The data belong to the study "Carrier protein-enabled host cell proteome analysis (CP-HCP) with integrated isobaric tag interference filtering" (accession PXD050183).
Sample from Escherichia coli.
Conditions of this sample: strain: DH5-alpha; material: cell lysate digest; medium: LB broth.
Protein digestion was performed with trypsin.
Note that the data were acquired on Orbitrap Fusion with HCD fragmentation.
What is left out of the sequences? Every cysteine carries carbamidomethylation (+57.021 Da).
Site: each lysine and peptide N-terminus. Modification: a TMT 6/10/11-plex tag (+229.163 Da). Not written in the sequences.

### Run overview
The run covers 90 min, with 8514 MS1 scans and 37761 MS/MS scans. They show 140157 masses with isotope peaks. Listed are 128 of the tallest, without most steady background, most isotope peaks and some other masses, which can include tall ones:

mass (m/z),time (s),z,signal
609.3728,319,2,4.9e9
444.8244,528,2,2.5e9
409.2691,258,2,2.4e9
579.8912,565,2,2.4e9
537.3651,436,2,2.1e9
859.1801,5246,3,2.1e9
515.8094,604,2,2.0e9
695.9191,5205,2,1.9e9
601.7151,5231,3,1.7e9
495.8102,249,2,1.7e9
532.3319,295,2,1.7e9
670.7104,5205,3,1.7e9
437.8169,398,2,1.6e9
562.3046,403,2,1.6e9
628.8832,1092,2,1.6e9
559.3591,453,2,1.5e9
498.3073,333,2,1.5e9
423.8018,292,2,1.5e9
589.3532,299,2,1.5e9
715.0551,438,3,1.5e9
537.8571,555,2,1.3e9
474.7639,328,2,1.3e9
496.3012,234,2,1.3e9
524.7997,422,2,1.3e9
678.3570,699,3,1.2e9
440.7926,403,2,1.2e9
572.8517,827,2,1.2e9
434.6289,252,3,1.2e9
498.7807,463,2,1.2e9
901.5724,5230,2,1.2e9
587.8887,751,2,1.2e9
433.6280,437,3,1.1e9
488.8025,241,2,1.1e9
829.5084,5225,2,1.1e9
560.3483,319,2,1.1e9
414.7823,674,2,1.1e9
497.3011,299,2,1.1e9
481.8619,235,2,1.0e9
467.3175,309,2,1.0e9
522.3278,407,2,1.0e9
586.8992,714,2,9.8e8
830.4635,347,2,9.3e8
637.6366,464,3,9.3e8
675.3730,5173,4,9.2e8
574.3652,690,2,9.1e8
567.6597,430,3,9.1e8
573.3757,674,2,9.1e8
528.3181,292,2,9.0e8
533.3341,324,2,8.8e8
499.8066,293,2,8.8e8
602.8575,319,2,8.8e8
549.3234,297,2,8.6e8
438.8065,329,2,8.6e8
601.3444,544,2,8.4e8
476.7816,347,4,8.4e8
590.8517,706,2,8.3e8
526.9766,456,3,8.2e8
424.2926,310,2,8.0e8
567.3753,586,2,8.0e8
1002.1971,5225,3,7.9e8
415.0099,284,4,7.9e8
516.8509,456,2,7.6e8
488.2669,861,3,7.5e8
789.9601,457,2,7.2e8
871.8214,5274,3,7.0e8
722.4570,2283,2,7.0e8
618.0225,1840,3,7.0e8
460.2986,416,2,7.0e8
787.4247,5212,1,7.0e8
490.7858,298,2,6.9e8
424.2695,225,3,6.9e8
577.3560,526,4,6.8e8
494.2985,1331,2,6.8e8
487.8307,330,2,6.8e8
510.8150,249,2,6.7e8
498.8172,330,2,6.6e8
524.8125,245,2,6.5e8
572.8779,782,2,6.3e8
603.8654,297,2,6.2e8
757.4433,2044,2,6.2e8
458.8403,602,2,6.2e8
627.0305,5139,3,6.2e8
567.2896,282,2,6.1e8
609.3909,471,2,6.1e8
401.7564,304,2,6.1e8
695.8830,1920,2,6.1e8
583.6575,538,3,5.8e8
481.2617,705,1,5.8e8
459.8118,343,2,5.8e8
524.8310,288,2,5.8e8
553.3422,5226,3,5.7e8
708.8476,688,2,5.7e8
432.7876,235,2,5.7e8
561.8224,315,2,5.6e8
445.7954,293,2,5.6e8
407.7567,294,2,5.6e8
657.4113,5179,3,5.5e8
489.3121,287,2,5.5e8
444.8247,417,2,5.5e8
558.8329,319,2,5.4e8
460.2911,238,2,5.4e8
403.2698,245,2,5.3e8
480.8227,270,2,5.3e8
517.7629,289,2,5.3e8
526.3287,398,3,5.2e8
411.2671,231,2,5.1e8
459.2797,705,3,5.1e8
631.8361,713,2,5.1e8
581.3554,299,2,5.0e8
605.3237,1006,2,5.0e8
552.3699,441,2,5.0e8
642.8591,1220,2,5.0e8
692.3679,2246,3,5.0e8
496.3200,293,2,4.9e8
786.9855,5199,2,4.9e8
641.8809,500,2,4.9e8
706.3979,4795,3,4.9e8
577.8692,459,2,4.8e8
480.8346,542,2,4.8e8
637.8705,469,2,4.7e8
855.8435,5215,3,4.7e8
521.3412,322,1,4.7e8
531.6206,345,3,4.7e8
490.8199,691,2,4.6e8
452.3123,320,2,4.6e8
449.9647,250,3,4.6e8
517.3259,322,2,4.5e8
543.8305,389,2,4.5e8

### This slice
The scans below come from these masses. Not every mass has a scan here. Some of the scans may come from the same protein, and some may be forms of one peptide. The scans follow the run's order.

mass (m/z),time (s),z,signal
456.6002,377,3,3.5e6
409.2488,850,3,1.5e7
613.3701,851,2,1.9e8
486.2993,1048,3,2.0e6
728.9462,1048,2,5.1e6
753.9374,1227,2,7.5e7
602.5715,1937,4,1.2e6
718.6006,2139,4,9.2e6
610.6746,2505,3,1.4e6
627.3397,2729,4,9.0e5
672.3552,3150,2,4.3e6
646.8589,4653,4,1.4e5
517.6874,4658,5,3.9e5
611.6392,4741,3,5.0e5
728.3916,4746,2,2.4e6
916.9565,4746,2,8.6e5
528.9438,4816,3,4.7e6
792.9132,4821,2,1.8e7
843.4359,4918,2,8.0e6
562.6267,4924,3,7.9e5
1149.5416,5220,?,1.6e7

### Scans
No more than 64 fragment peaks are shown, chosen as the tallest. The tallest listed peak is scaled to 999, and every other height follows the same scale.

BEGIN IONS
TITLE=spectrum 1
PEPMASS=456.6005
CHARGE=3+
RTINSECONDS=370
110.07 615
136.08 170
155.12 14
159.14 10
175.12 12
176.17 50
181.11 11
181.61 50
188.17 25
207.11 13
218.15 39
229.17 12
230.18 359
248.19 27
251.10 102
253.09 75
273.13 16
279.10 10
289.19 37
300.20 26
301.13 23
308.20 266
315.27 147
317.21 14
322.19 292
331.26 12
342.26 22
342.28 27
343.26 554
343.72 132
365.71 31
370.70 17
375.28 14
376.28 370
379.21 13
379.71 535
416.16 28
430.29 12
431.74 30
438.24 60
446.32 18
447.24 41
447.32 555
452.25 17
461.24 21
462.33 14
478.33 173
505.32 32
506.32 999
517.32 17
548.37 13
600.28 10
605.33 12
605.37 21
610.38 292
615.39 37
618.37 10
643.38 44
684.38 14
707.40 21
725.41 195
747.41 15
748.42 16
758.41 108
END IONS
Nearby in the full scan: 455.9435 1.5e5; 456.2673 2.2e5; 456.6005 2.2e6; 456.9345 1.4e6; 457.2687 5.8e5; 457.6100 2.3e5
Ions assigned: 110.07 [imm H] | 136.08 [imm Y] | 251.10 [DY-CO internal] | 253.09 [HD internal] | 279.10 [DY internal] | 315.27 [a1] | 322.19 [b3(2+)] | 343.26 [b1] | 370.70 [b4-H2O(2+)] | 376.28 [y1] | 379.71 [b4(2+)] | 430.29 [y2-NH3] | 431.74 [y5(2+)] | 447.32 [y2] | 461.24 [b5(2+)] | 478.33 [a2] | 506.32 [b2] | 610.38 [y3] | 615.39 [a3] | 643.38 [b3] | 707.40 [y4-H2O] | 725.41 [y4] | 758.41 [b4]
Match: LYHDYAK
P(correct): 99%
Protein: Uronate isomerase (uxaC, P0A8G3)

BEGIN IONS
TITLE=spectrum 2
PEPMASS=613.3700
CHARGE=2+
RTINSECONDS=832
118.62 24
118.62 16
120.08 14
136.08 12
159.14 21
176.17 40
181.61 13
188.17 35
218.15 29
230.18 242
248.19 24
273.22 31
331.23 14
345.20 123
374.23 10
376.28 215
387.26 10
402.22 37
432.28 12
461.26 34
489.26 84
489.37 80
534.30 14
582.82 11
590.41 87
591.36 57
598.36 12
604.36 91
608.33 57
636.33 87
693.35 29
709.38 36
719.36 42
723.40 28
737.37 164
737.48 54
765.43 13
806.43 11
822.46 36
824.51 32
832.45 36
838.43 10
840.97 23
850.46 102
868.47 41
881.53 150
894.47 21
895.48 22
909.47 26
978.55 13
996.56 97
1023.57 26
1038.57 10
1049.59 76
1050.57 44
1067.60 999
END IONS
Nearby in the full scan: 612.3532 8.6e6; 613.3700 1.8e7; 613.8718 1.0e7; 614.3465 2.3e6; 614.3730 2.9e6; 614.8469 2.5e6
Ions assigned: 120.08 [imm F] | 345.20 [b1] | 374.23 [a2] | 376.28 [y1] | 402.22 [b2] | 461.26 [a3] | 489.26 [b3] | 489.37 [y2] | 590.41 [y3] | 604.36 [precursor-H2O(2+)] | 608.33 [a4] | 636.33 [b4] | 709.38 [a5] | 719.36 [b5-H2O] | 737.37 [b5] | 737.48 [y4] | 822.46 [a6] | 824.51 [y5] | 832.45 [b6-H2O] | 850.46 [b6] | 881.53 [y6]
Match: DGSFTIK
P(correct): 99%
Protein: Uronate isomerase (uxaC, P0A8G3)

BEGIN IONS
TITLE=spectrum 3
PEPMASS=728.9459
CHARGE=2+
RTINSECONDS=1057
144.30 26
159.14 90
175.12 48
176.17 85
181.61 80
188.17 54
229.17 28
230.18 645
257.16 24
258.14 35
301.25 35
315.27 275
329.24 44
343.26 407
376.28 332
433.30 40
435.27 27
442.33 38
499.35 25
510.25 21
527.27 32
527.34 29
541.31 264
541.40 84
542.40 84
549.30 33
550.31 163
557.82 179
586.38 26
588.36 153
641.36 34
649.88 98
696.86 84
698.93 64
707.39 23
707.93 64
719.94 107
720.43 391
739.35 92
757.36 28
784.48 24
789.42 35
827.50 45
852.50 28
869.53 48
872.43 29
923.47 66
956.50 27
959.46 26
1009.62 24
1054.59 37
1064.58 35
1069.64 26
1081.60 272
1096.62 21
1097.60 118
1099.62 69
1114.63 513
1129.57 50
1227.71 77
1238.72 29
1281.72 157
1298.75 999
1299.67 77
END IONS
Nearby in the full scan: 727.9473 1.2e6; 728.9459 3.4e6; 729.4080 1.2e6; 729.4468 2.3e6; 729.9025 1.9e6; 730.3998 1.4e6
Ions assigned: 315.27 [a1] | 343.26 [b1] | 376.28 [y1] | 435.27 [b5(2+)] | 499.35 [a3] | 527.27 [PSWR internal] | 527.34 [b3] | 541.31 [b7(2+)] | 549.30 [y7-NH3(2+)] | 557.82 [y7(2+)] | 588.36 [y3] | 719.94 [precursor-H2O(2+)] | 720.43 [precursor-NH3(2+)] | 739.35 [PSWRPD internal] | 852.50 [b5-NH3] | 869.53 [b5] | 1064.58 [b7-NH3] | 1081.60 [b7] | 1096.62 [y7-H2O] | 1097.60 [y7-NH3] | 1114.63 [y7]
Match: LPSWRPDK
P(correct): 85%
Alternative assignments: another sequence or form (15%)
Protein: Uronate isomerase (uxaC, P0A8G3)

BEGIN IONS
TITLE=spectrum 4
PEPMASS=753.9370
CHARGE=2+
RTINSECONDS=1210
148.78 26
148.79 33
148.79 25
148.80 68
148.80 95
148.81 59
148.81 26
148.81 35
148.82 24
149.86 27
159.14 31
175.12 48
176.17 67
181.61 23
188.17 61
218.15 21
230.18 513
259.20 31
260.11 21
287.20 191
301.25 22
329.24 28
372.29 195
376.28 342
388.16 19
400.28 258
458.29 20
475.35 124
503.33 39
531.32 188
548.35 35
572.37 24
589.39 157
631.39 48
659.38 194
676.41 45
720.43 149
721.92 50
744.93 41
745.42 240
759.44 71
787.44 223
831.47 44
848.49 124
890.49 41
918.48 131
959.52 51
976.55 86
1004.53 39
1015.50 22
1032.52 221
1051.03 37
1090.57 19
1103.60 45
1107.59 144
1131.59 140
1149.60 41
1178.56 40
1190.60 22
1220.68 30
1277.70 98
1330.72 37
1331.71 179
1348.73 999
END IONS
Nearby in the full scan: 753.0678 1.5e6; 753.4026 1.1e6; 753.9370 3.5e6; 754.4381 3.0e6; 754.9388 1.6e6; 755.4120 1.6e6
Ions assigned: 259.20 [a1] | 260.11 [MQ internal] | 287.20 [b1] | 372.29 [a2] | 376.28 [y1] | 388.16 [MQQ internal] | 400.28 [b2] | 475.35 [y2] | 503.33 [a3] | 531.32 [b3] | 572.37 [y3-NH3] | 589.39 [y3] | 631.39 [a4] | 659.38 [b4] | 720.43 [y4] | 744.93 [precursor-H2O(2+)] | 745.42 [precursor-NH3(2+)] | 759.44 [a5] | 787.44 [b5] | 831.47 [y5-NH3] | 848.49 [y5] | 890.49 [a6] | 918.48 [b6] | 959.52 [y6-NH3] | 976.55 [y6] | 1004.53 [a7] | 1015.50 [b7-NH3] | 1032.52 [b7] | 1090.57 [y7-NH3] | 1103.60 [a8] | 1107.59 [y7] | 1131.59 [b8] | 1220.68 [y8]
Match: GIMQQMNVK
P(correct): 99%
Protein: Uronate isomerase (uxaC, P0A8G3)

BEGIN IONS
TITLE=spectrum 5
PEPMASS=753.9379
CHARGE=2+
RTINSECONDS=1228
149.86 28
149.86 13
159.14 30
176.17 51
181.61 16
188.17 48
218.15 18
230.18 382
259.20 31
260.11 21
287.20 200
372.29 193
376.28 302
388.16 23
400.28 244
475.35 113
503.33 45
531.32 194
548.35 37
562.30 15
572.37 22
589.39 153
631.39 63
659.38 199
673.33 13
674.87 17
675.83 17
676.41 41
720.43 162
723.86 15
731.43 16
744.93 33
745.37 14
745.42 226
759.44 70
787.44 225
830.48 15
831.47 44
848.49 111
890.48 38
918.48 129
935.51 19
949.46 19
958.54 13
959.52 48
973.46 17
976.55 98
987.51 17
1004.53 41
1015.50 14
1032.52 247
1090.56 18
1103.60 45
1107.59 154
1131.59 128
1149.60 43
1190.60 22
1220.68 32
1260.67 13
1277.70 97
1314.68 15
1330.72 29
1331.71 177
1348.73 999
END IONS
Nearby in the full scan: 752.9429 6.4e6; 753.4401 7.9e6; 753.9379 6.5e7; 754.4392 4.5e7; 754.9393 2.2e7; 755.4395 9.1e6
Same precursor as scan 4 and at about the same time. Recurring here: that scan's y1, y2, y3, y4, y5, y6, y7 and y8.
Ions assigned: 259.20 [a1] | 260.11 [MQ internal] | 287.20 [b1] | 372.29 [a2] | 376.28 [y1] | 388.16 [MQQ internal] | 400.28 [b2] | 475.35 [y2] | 503.33 [a3] | 531.32 [b3] | 572.37 [y3-NH3] | 589.39 [y3] | 631.39 [a4] | 659.38 [b4] | 720.43 [y4] | 744.93 [precursor-H2O(2+)] | 745.42 [precursor-NH3(2+)] | 759.44 [a5] | 787.44 [b5] | 831.47 [y5-NH3] | 848.49 [y5] | 890.48 [a6] | 918.48 [b6] | 959.52 [y6-NH3] | 976.55 [y6] | 1004.53 [a7] | 1015.50 [b7-NH3] | 1032.52 [b7] | 1090.56 [y7-NH3] | 1103.60 [a8] | 1107.59 [y7] | 1131.59 [b8] | 1220.68 [y8]
Match: GIMQQMNVK
P(correct): 99%
Protein: Uronate isomerase (uxaC, P0A8G3)

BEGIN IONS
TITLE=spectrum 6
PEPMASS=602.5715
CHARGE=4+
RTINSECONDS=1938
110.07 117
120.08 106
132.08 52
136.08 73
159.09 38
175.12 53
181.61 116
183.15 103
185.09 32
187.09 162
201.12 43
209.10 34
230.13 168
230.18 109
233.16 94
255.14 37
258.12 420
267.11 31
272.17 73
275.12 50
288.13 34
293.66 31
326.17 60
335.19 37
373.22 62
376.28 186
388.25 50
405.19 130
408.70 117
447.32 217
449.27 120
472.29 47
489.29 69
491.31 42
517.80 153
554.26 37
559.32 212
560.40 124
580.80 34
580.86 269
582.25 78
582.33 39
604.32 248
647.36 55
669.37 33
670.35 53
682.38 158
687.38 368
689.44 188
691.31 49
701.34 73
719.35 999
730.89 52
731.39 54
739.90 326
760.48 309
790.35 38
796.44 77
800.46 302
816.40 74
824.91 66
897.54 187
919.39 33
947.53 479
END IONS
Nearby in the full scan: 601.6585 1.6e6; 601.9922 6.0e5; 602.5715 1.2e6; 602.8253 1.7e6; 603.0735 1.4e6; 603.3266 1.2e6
Ions assigned: 110.07 [imm H] | 201.12 [SL internal] | 209.10 [HA internal] | 267.11 [EH internal] | 275.12 [HH internal] | 326.17 [DPI internal] | 376.28 [y1] | 388.25 [b2] | 447.32 [y2] | 449.27 [y6(2+)] | 489.29 [b3] | 517.80 [y7(2+)] | 560.40 [y3] | 582.33 [y8(2+)] | 604.32 [b4] | 682.38 [y10(2+)] | 689.44 [y4] | 701.34 [b5-H2O] | 719.35 [b5] | 730.89 [y11-H2O(2+)] | 731.39 [y11-NH3(2+)] | 739.90 [y11(2+)] | 760.48 [y5] | 796.44 [y12(2+)] | 816.40 [b6] | 897.54 [y6]
Match: GTTDDPIDSLEHHAEIAK
P(correct): 99%
Protein: Uronate isomerase (uxaC, P0A8G3)

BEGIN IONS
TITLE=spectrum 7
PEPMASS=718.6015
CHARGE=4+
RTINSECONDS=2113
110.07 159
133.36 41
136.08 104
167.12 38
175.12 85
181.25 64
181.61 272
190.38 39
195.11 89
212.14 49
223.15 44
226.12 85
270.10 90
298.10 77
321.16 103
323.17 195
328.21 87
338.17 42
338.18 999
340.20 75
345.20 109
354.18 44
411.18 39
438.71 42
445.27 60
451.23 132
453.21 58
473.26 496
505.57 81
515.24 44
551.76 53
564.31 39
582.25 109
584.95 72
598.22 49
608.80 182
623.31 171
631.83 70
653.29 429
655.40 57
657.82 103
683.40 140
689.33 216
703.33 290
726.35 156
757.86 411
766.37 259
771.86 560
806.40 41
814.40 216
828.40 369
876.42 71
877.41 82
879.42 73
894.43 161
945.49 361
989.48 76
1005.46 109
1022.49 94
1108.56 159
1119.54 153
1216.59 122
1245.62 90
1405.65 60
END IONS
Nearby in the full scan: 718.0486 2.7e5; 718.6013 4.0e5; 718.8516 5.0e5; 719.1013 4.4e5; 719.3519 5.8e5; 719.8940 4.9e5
Ions assigned: 110.07 [imm H] | 136.08 [imm Y] | 167.12 [PP-CO internal] | 175.12 [y1] | 195.11 [PP internal] | 226.12 [QP internal] | 270.10 [HC-CO internal] | 298.10 [HC internal] | 321.16 [y2-NH3] | 323.17 [PPQ internal] | 338.18 [y2] | 345.20 [b1] | 354.18 [PQQ internal] | 411.18 [CHL internal] | 438.71 [y7-H2O(2+)] | 445.27 [a2] | 451.23 [PPQQ internal] | 453.21 [y3] | 473.26 [b2] | 551.76 [y9-NH3(2+)] | 564.31 [PPQQI internal] | 582.25 [y4] | 584.95 [b12(3+)] | 598.22 [YHCH internal] | 608.80 [y10(2+)] | 623.31 [b8(2+)] | 653.29 [y5] | 655.40 [a4] | 683.40 [b4] | 703.33 [b9(2+)] | 766.37 [y6] | 771.86 [b10(2+)] | 828.40 [b11(2+)] | 876.42 [y7-H2O] | 877.41 [y7-NH3] | 894.43 [y7] | 945.49 [b6] | 989.48 [b14(2+)] | 1005.46 [y8-NH3] | 1022.49 [y8] | 1108.56 [b7] | 1119.54 [y9] | 1216.59 [y10] | 1245.62 [b8] | 1405.65 [b9]
Match: DQPIFDYHCHLPPQQIAEDYR
P(correct): 99%
Protein: Uronate isomerase (uxaC, P0A8G3)

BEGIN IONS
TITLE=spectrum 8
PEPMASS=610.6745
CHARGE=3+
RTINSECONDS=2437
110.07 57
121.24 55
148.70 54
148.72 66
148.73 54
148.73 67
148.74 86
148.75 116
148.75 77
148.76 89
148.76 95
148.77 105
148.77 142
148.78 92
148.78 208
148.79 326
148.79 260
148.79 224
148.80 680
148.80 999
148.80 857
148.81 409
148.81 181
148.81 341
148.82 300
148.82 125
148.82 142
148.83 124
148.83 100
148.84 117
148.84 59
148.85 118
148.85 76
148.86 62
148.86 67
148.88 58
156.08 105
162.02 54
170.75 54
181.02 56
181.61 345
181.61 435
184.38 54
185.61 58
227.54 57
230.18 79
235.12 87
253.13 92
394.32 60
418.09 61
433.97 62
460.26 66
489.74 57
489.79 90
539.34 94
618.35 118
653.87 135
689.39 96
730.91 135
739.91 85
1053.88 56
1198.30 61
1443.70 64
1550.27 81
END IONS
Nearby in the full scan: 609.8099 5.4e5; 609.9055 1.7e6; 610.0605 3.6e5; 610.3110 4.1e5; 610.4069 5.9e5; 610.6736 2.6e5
Ions assigned: 110.07 [imm H] | 156.08 [y1] | 253.13 [y2] | 489.79 [b4(2+)] | 618.35 [b6(2+)] | 653.87 [b7(2+)] | 689.39 [b8(2+)] | 730.91 [b9-H2O(2+)] | 739.91 [b9(2+)]
Match: EKFDAWAATVPH
P(correct): 80%
Alternative assignments: another sequence or form (20%)
Protein: Uronate isomerase (uxaC, P0A8G3), if the peptide is right

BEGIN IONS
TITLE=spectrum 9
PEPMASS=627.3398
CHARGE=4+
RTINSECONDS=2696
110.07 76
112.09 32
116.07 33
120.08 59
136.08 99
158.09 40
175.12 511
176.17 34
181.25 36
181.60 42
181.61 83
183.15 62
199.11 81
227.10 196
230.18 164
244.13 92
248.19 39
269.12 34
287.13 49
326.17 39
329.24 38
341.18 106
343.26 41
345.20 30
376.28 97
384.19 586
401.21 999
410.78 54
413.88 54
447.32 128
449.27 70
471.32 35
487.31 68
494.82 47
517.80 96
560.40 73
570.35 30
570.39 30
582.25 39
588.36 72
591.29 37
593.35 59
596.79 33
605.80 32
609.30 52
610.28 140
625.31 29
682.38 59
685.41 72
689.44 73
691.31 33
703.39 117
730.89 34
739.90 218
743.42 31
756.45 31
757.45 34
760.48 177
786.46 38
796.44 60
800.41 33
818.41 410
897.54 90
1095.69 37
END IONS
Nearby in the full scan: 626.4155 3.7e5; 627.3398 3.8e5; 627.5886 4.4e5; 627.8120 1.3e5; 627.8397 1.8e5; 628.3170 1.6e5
Against scan 6, the neutral mass is about 99.07 Da heavier. Shared peaks include scan 6's y4, y5, y6, y6(2+), y7(2+), y10(2+), y11(2+) and y12(2+). Moved by the same mass: scan 6's b2 to 487.31 (b3 here), b3 to 588.36 (b4 here), b4 to 703.39 (b5 here), b5 to 818.41 (b6 here).
Ions assigned: 110.07 [imm H] | 326.17 [DPI internal] | 329.24 [b1] | 376.28 [y1] | 447.32 [y2] | 449.27 [y6(2+)] | 487.31 [b3] | 517.80 [y7(2+)] | 560.40 [y3] | 570.35 [b4-H2O] | 588.36 [b4] | 682.38 [y10(2+)] | 689.44 [y4] | 703.39 [b5] | 730.89 [y11-H2O(2+)] | 739.90 [y11(2+)] | 760.48 [y5] | 796.44 [y12(2+)] | 800.41 [b6-H2O] | 818.41 [b6] | 897.54 [y6]
Match: VGTTDDPIDSLEHHAEIAK
P(correct): 99%
Protein: Uronate isomerase (uxaC, P0A8G3)

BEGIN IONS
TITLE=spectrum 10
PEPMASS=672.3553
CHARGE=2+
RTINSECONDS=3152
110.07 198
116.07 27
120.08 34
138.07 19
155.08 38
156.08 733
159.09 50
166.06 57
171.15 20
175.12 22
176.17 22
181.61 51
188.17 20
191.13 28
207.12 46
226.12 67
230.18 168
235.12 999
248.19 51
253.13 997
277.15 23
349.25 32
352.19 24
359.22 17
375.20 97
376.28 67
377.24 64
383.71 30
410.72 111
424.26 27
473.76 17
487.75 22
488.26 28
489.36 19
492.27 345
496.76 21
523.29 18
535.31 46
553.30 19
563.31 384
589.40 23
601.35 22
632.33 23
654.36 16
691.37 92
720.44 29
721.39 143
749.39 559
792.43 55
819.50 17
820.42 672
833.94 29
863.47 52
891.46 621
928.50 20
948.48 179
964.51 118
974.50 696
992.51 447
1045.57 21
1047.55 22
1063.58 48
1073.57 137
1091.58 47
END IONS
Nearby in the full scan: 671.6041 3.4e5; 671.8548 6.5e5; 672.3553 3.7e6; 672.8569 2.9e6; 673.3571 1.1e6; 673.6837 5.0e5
Ions assigned: 110.07 [imm H] | 120.08 [imm F] | 138.07 [y1-H2O] | 156.08 [y1] | 159.09 [imm W] | 235.12 [y2-H2O] | 253.13 [y2] | 349.25 [a1] | 377.24 [b1] | 492.27 [b2] | 535.31 [a3] | 563.31 [b3] | 721.39 [a4] | 749.39 [b4] | 792.43 [a5] | 820.42 [b5] | 863.47 [a6] | 891.46 [b6] | 964.51 [a7] | 974.50 [b7-H2O] | 992.51 [b7] | 1063.58 [a8] | 1073.57 [b8-H2O] | 1091.58 [b8]
Match: FDAWAATVPH
P(correct): 99%
Protein: Uronate isomerase (uxaC, P0A8G3)

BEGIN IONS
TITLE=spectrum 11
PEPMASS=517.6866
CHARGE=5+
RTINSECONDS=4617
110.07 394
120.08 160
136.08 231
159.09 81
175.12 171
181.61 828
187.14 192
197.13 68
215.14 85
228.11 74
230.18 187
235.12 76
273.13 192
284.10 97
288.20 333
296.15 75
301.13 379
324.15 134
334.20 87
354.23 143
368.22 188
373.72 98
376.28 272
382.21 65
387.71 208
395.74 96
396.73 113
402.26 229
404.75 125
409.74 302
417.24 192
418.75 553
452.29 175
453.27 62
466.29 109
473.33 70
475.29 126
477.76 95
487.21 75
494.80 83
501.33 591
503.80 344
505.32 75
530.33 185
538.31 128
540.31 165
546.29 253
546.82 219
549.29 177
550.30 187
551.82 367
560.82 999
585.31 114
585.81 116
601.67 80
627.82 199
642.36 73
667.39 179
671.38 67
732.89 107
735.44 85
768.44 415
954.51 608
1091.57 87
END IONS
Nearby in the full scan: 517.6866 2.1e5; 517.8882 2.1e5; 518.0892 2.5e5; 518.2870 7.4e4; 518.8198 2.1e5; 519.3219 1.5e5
Ions assigned: 110.07 [imm H] | 136.08 [imm Y] | 159.09 [imm W] | 175.12 [y1] | 187.14 [TI-CO internal] | 197.13 [VP internal] | 215.14 [TI internal] | 235.12 [PH internal] | 273.13 [YH-CO internal] | 288.20 [y2] | 296.15 [HW-CO internal] | 301.13 [YH internal] | 324.15 [HW internal] | 334.20 [y5(2+)] | 368.22 [b5(2+)] | 382.21 [IGNP internal] | 409.74 [b6-H2O(2+)] | 417.24 [y3] | 418.75 [b6(2+)] | 466.29 [b7-H2O(2+)] | 473.33 [a3] | 475.29 [b7(2+)] | 477.76 [y7(2+)] | 487.21 [YHW internal] | 494.80 [b8-H2O(2+)] | 501.33 [b3] | 503.80 [b8(2+)] | 530.33 [y4] | 546.29 [y8(2+)] | 551.82 [b9-H2O(2+)] | 560.82 [b9(2+)] | 627.82 [y9(2+)] | 667.39 [y5] | 732.89 [y11(2+)] | 735.44 [b5] | 768.44 [y6] | 954.51 [y7] | 1091.57 [y8]
Match: ATVPHTIGNPLYHWTHLELR
P(correct): 99%
Protein: Uronate isomerase (uxaC, P0A8G3)

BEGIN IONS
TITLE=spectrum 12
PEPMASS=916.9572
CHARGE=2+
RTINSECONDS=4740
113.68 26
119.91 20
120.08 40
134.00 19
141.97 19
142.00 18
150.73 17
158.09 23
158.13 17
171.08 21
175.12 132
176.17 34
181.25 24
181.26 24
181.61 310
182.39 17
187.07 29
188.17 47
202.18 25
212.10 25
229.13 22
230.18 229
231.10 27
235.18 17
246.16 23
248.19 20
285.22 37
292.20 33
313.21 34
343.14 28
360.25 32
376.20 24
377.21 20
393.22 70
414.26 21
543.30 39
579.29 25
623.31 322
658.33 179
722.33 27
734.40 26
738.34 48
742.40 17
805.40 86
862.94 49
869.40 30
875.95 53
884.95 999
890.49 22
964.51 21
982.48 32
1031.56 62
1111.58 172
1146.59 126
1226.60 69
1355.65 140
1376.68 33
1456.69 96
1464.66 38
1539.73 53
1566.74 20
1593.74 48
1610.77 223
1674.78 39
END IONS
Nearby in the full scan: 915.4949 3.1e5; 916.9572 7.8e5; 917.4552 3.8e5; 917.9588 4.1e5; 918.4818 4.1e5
Ions assigned: 120.08 [imm F] | 158.09 [y1-NH3] | 175.12 [y1] | 229.13 [y2-NH3] | 246.16 [y2] | 376.20 [y3-NH3] | 377.21 [b1] | 393.22 [y3] | 623.31 [y5] | 722.33 [b4] | 738.34 [y6] | 805.40 [b5-CH4SO] | 869.40 [b5] | 884.95 [precursor-CH4SO(2+)] | 964.51 [y8] | 982.48 [b6] | 1031.56 [b7-CH4SO] | 1111.58 [y9] | 1146.59 [b8-CH4SO] | 1226.60 [y10] | 1355.65 [y11] | 1376.68 [b10-CH4SO] | 1456.69 [y12]
Match: M[+15.9949]TEDFLLDTEFAR
P(correct): 99%
Protein: Uronate isomerase (uxaC, P0A8G3)

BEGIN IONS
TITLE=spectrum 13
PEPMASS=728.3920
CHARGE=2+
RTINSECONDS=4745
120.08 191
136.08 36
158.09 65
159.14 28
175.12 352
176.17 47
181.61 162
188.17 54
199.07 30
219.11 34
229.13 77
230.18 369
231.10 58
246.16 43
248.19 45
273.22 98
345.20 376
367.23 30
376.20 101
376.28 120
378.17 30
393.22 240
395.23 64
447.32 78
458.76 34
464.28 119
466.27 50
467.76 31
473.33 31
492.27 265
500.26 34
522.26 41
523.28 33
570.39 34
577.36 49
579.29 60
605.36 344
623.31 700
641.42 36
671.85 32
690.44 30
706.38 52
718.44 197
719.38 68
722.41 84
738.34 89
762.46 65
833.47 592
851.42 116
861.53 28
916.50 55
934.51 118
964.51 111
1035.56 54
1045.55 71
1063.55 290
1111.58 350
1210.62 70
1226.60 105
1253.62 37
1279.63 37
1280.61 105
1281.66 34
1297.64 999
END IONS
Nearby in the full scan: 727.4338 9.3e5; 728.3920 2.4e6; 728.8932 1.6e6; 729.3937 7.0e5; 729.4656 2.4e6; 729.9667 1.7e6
Relative to scan 12, the neutral mass is about 377.13 Da lighter. The two peak together, so the shorter may have broken off the longer in the ion source. Recurring here: scan 12's y1, y2, y3, y5, y6, y8 and y9. Shifted by that mass: scan 12's b4 to 345.20 (b1 here), b5 to 492.27 (b2 here), b6 to 605.36 (b3 here).
Ions assigned: 120.08 [imm F] | 158.09 [y1-NH3] | 175.12 [y1] | 219.11 [FA internal] | 229.13 [y2-NH3] | 231.10 [TE internal] | 246.16 [y2] | 345.20 [b1] | 376.20 [y3-NH3] | 378.17 [TEF internal] | 393.22 [y3] | 464.28 [a2] | 492.27 [b2] | 522.26 [y4] | 577.36 [a3] | 605.36 [b3] | 623.31 [y5] | 718.44 [b4] | 719.38 [precursor-H2O(2+)] | 738.34 [y6] | 833.47 [b5] | 851.42 [y7] | 916.50 [b6-H2O] | 934.51 [b6] | 964.51 [y8] | 1035.56 [a7] | 1045.55 [b7-H2O] | 1063.55 [b7] | 1111.58 [y9] | 1210.62 [b8] | 1281.66 [b9]
Match: DFLLDTEFAR
P(correct): 99%
Protein: Uronate isomerase (uxaC, P0A8G3)

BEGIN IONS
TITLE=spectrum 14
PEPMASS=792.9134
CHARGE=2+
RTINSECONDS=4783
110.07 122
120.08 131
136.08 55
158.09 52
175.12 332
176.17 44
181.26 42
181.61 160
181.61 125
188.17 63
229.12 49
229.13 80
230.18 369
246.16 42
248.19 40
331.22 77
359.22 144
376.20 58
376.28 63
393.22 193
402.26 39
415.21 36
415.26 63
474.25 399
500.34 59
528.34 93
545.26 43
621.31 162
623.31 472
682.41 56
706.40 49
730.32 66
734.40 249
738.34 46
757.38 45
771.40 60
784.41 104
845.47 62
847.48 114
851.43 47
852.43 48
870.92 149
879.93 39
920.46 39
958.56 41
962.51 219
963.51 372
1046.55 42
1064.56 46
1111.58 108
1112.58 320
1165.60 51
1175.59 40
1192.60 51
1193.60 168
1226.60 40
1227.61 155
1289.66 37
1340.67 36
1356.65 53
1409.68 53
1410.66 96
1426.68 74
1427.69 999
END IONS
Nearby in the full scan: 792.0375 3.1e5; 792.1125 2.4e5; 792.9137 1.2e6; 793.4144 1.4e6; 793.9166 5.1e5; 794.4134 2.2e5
Against scan 13, this peptide measures about 129.04 Da heavier. The peaks in common include that scan's y1, y2, y3, y5, y6, y7 and y9. Moved by the same mass: scan 13's b1 to 474.25 (b2 here), b2 to 621.31 (b3 here), b3 to 734.40 (b4 here), b4 to 847.48 (b5 here), b5 to 962.51 (b6 here).
Ions assigned: 120.08 [imm F] | 158.09 [y1-NH3] | 175.12 [y1] | 229.12 [LD internal] | 229.13 [y2-NH3] | 246.16 [y2] | 331.22 [a1] | 359.22 [b1] | 376.20 [y3-NH3] | 393.22 [y3] | 474.25 [b2] | 621.31 [b3] | 623.31 [y5] | 706.40 [a4] | 734.40 [b4] | 738.34 [y6] | 784.41 [precursor-NH3(2+)] | 847.48 [b5] | 851.43 [y7] | 852.43 [y7 13C] | 962.51 [b6] | 1111.58 [y9] | 1192.60 [b8] | 1226.60 [y10]
Match: EDFLLDTEFAR
P(correct): 99%
Protein: Uronate isomerase (uxaC, P0A8G3)

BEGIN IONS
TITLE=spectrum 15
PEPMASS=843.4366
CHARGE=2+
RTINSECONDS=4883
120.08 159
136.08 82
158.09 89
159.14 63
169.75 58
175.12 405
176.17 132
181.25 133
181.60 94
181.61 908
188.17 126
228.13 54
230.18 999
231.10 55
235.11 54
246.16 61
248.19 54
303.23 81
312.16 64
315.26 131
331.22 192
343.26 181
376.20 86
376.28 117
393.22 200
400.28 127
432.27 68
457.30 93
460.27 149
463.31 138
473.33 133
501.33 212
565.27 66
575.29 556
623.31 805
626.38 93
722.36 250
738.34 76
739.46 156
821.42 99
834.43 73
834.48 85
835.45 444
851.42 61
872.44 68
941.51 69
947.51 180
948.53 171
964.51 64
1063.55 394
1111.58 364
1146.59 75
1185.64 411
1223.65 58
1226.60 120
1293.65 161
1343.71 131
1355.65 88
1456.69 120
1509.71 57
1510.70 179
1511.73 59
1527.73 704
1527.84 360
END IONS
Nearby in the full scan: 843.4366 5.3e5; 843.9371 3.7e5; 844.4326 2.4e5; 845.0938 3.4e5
Relative to scan 14, this peptide measures about 101.05 Da heavier. Recurring here: that scan's y1, y2, y3, y5, y6, y7, y9 and y10. Shifted by that mass: that scan's b1 to 460.27 (b2 here), b2 to 575.29 (b3 here), b3 to 722.36 (b4 here), b4 to 835.45 (b5 here), b5 to 948.53 (b6 here).
Ions assigned: 120.08 [imm F] | 158.09 [y1-NH3] | 175.12 [y1] | 231.10 [TE internal] | 246.16 [y2] | 303.23 [a1] | 331.22 [b1] | 376.20 [y3-NH3] | 393.22 [y3] | 432.27 [a2] | 460.27 [b2] | 575.29 [b3] | 623.31 [y5] | 722.36 [b4] | 738.34 [y6] | 834.43 [precursor-H2O(2+)] | 835.45 [b5] | 851.42 [y7] | 948.53 [b6] | 964.51 [y8] | 1063.55 [b7] | 1111.58 [y9] | 1146.59 [b8-H2O] | 1226.60 [y10] | 1293.65 [b9] | 1355.65 [y11] | 1511.73 [b11]
Match: TEDFLLDTEFAR
P(correct): 99%
Protein: Uronate isomerase (uxaC, P0A8G3)

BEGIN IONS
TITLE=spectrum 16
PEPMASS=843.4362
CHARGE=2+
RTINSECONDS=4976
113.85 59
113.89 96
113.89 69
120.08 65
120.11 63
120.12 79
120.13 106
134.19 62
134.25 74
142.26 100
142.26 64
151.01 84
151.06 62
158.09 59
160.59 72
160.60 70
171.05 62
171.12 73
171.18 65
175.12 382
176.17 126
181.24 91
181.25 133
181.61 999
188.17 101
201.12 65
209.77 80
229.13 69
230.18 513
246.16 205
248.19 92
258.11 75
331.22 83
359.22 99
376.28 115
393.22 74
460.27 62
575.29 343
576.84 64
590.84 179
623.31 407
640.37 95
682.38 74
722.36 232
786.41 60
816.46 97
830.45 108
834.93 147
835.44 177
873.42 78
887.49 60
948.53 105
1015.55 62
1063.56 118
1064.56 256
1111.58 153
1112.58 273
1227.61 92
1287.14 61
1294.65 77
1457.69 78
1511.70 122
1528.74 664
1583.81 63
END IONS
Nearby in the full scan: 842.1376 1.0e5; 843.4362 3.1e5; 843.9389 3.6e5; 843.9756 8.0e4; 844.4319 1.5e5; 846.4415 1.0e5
The same precursor as scan 15, but 2 min later. The peaks in common include scan 15's b5, b6, b7, y1, y2, y3, y5 and y9.
Ions assigned: 120.08 [imm F] | 158.09 [y1-NH3] | 175.12 [y1] | 229.13 [y2-NH3] | 246.16 [y2] | 331.22 [b1] | 393.22 [y3] | 460.27 [b2] | 575.29 [b3] | 623.31 [y5] | 722.36 [b4] | 834.93 [precursor-NH3(2+)] | 835.44 [b5] | 948.53 [b6] | 1063.56 [b7] | 1111.58 [y9]
Match: TEDFLLDTEFAR
P(correct): 99%
Protein: Uronate isomerase (uxaC, P0A8G3)

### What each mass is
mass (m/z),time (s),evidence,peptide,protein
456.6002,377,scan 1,LYHDYAK,uxaC
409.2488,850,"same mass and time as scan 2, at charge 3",DGSFTIK,uxaC
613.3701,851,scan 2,DGSFTIK,uxaC
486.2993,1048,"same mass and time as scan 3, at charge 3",LPSWRPDK,uxaC
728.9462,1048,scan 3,LPSWRPDK,uxaC
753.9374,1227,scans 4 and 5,GIMQQMNVK,uxaC
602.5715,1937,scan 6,GTTDDPIDSLEHHAEIAK,uxaC
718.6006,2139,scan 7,DQPIFDYHCHLPPQQIAEDYR,uxaC
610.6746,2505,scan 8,EKFDAWAATVPH (uncertain),"uxaC, if the peptide is right"
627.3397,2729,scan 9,VGTTDDPIDSLEHHAEIAK,uxaC
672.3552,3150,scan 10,FDAWAATVPH,uxaC
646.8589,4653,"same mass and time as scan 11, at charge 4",ATVPHTIGNPLYHWTHLELR,uxaC
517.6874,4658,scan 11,ATVPHTIGNPLYHWTHLELR,uxaC
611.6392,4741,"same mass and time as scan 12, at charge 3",M[+15.9949]TEDFLLDTEFAR,uxaC
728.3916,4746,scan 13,DFLLDTEFAR,uxaC
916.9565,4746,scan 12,M[+15.9949]TEDFLLDTEFAR,uxaC
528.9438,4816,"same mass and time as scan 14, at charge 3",EDFLLDTEFAR,uxaC
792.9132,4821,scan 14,EDFLLDTEFAR,uxaC
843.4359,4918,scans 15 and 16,TEDFLLDTEFAR,uxaC
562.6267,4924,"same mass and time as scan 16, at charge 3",TEDFLLDTEFAR,uxaC
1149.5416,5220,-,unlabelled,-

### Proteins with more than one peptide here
- Scans 1, 2, 3, 4, 5, 6, 7, 9, 10, 11, 12, 13, 14, 15 and 16: 13 peptides of Uronate isomerase (uxaC, P0A8G3). These scans cover residues 5-17, 19-46, 85-109, 144-152, 154-179 and 181-188 of its 470 residues. Scan 8 may belong here too.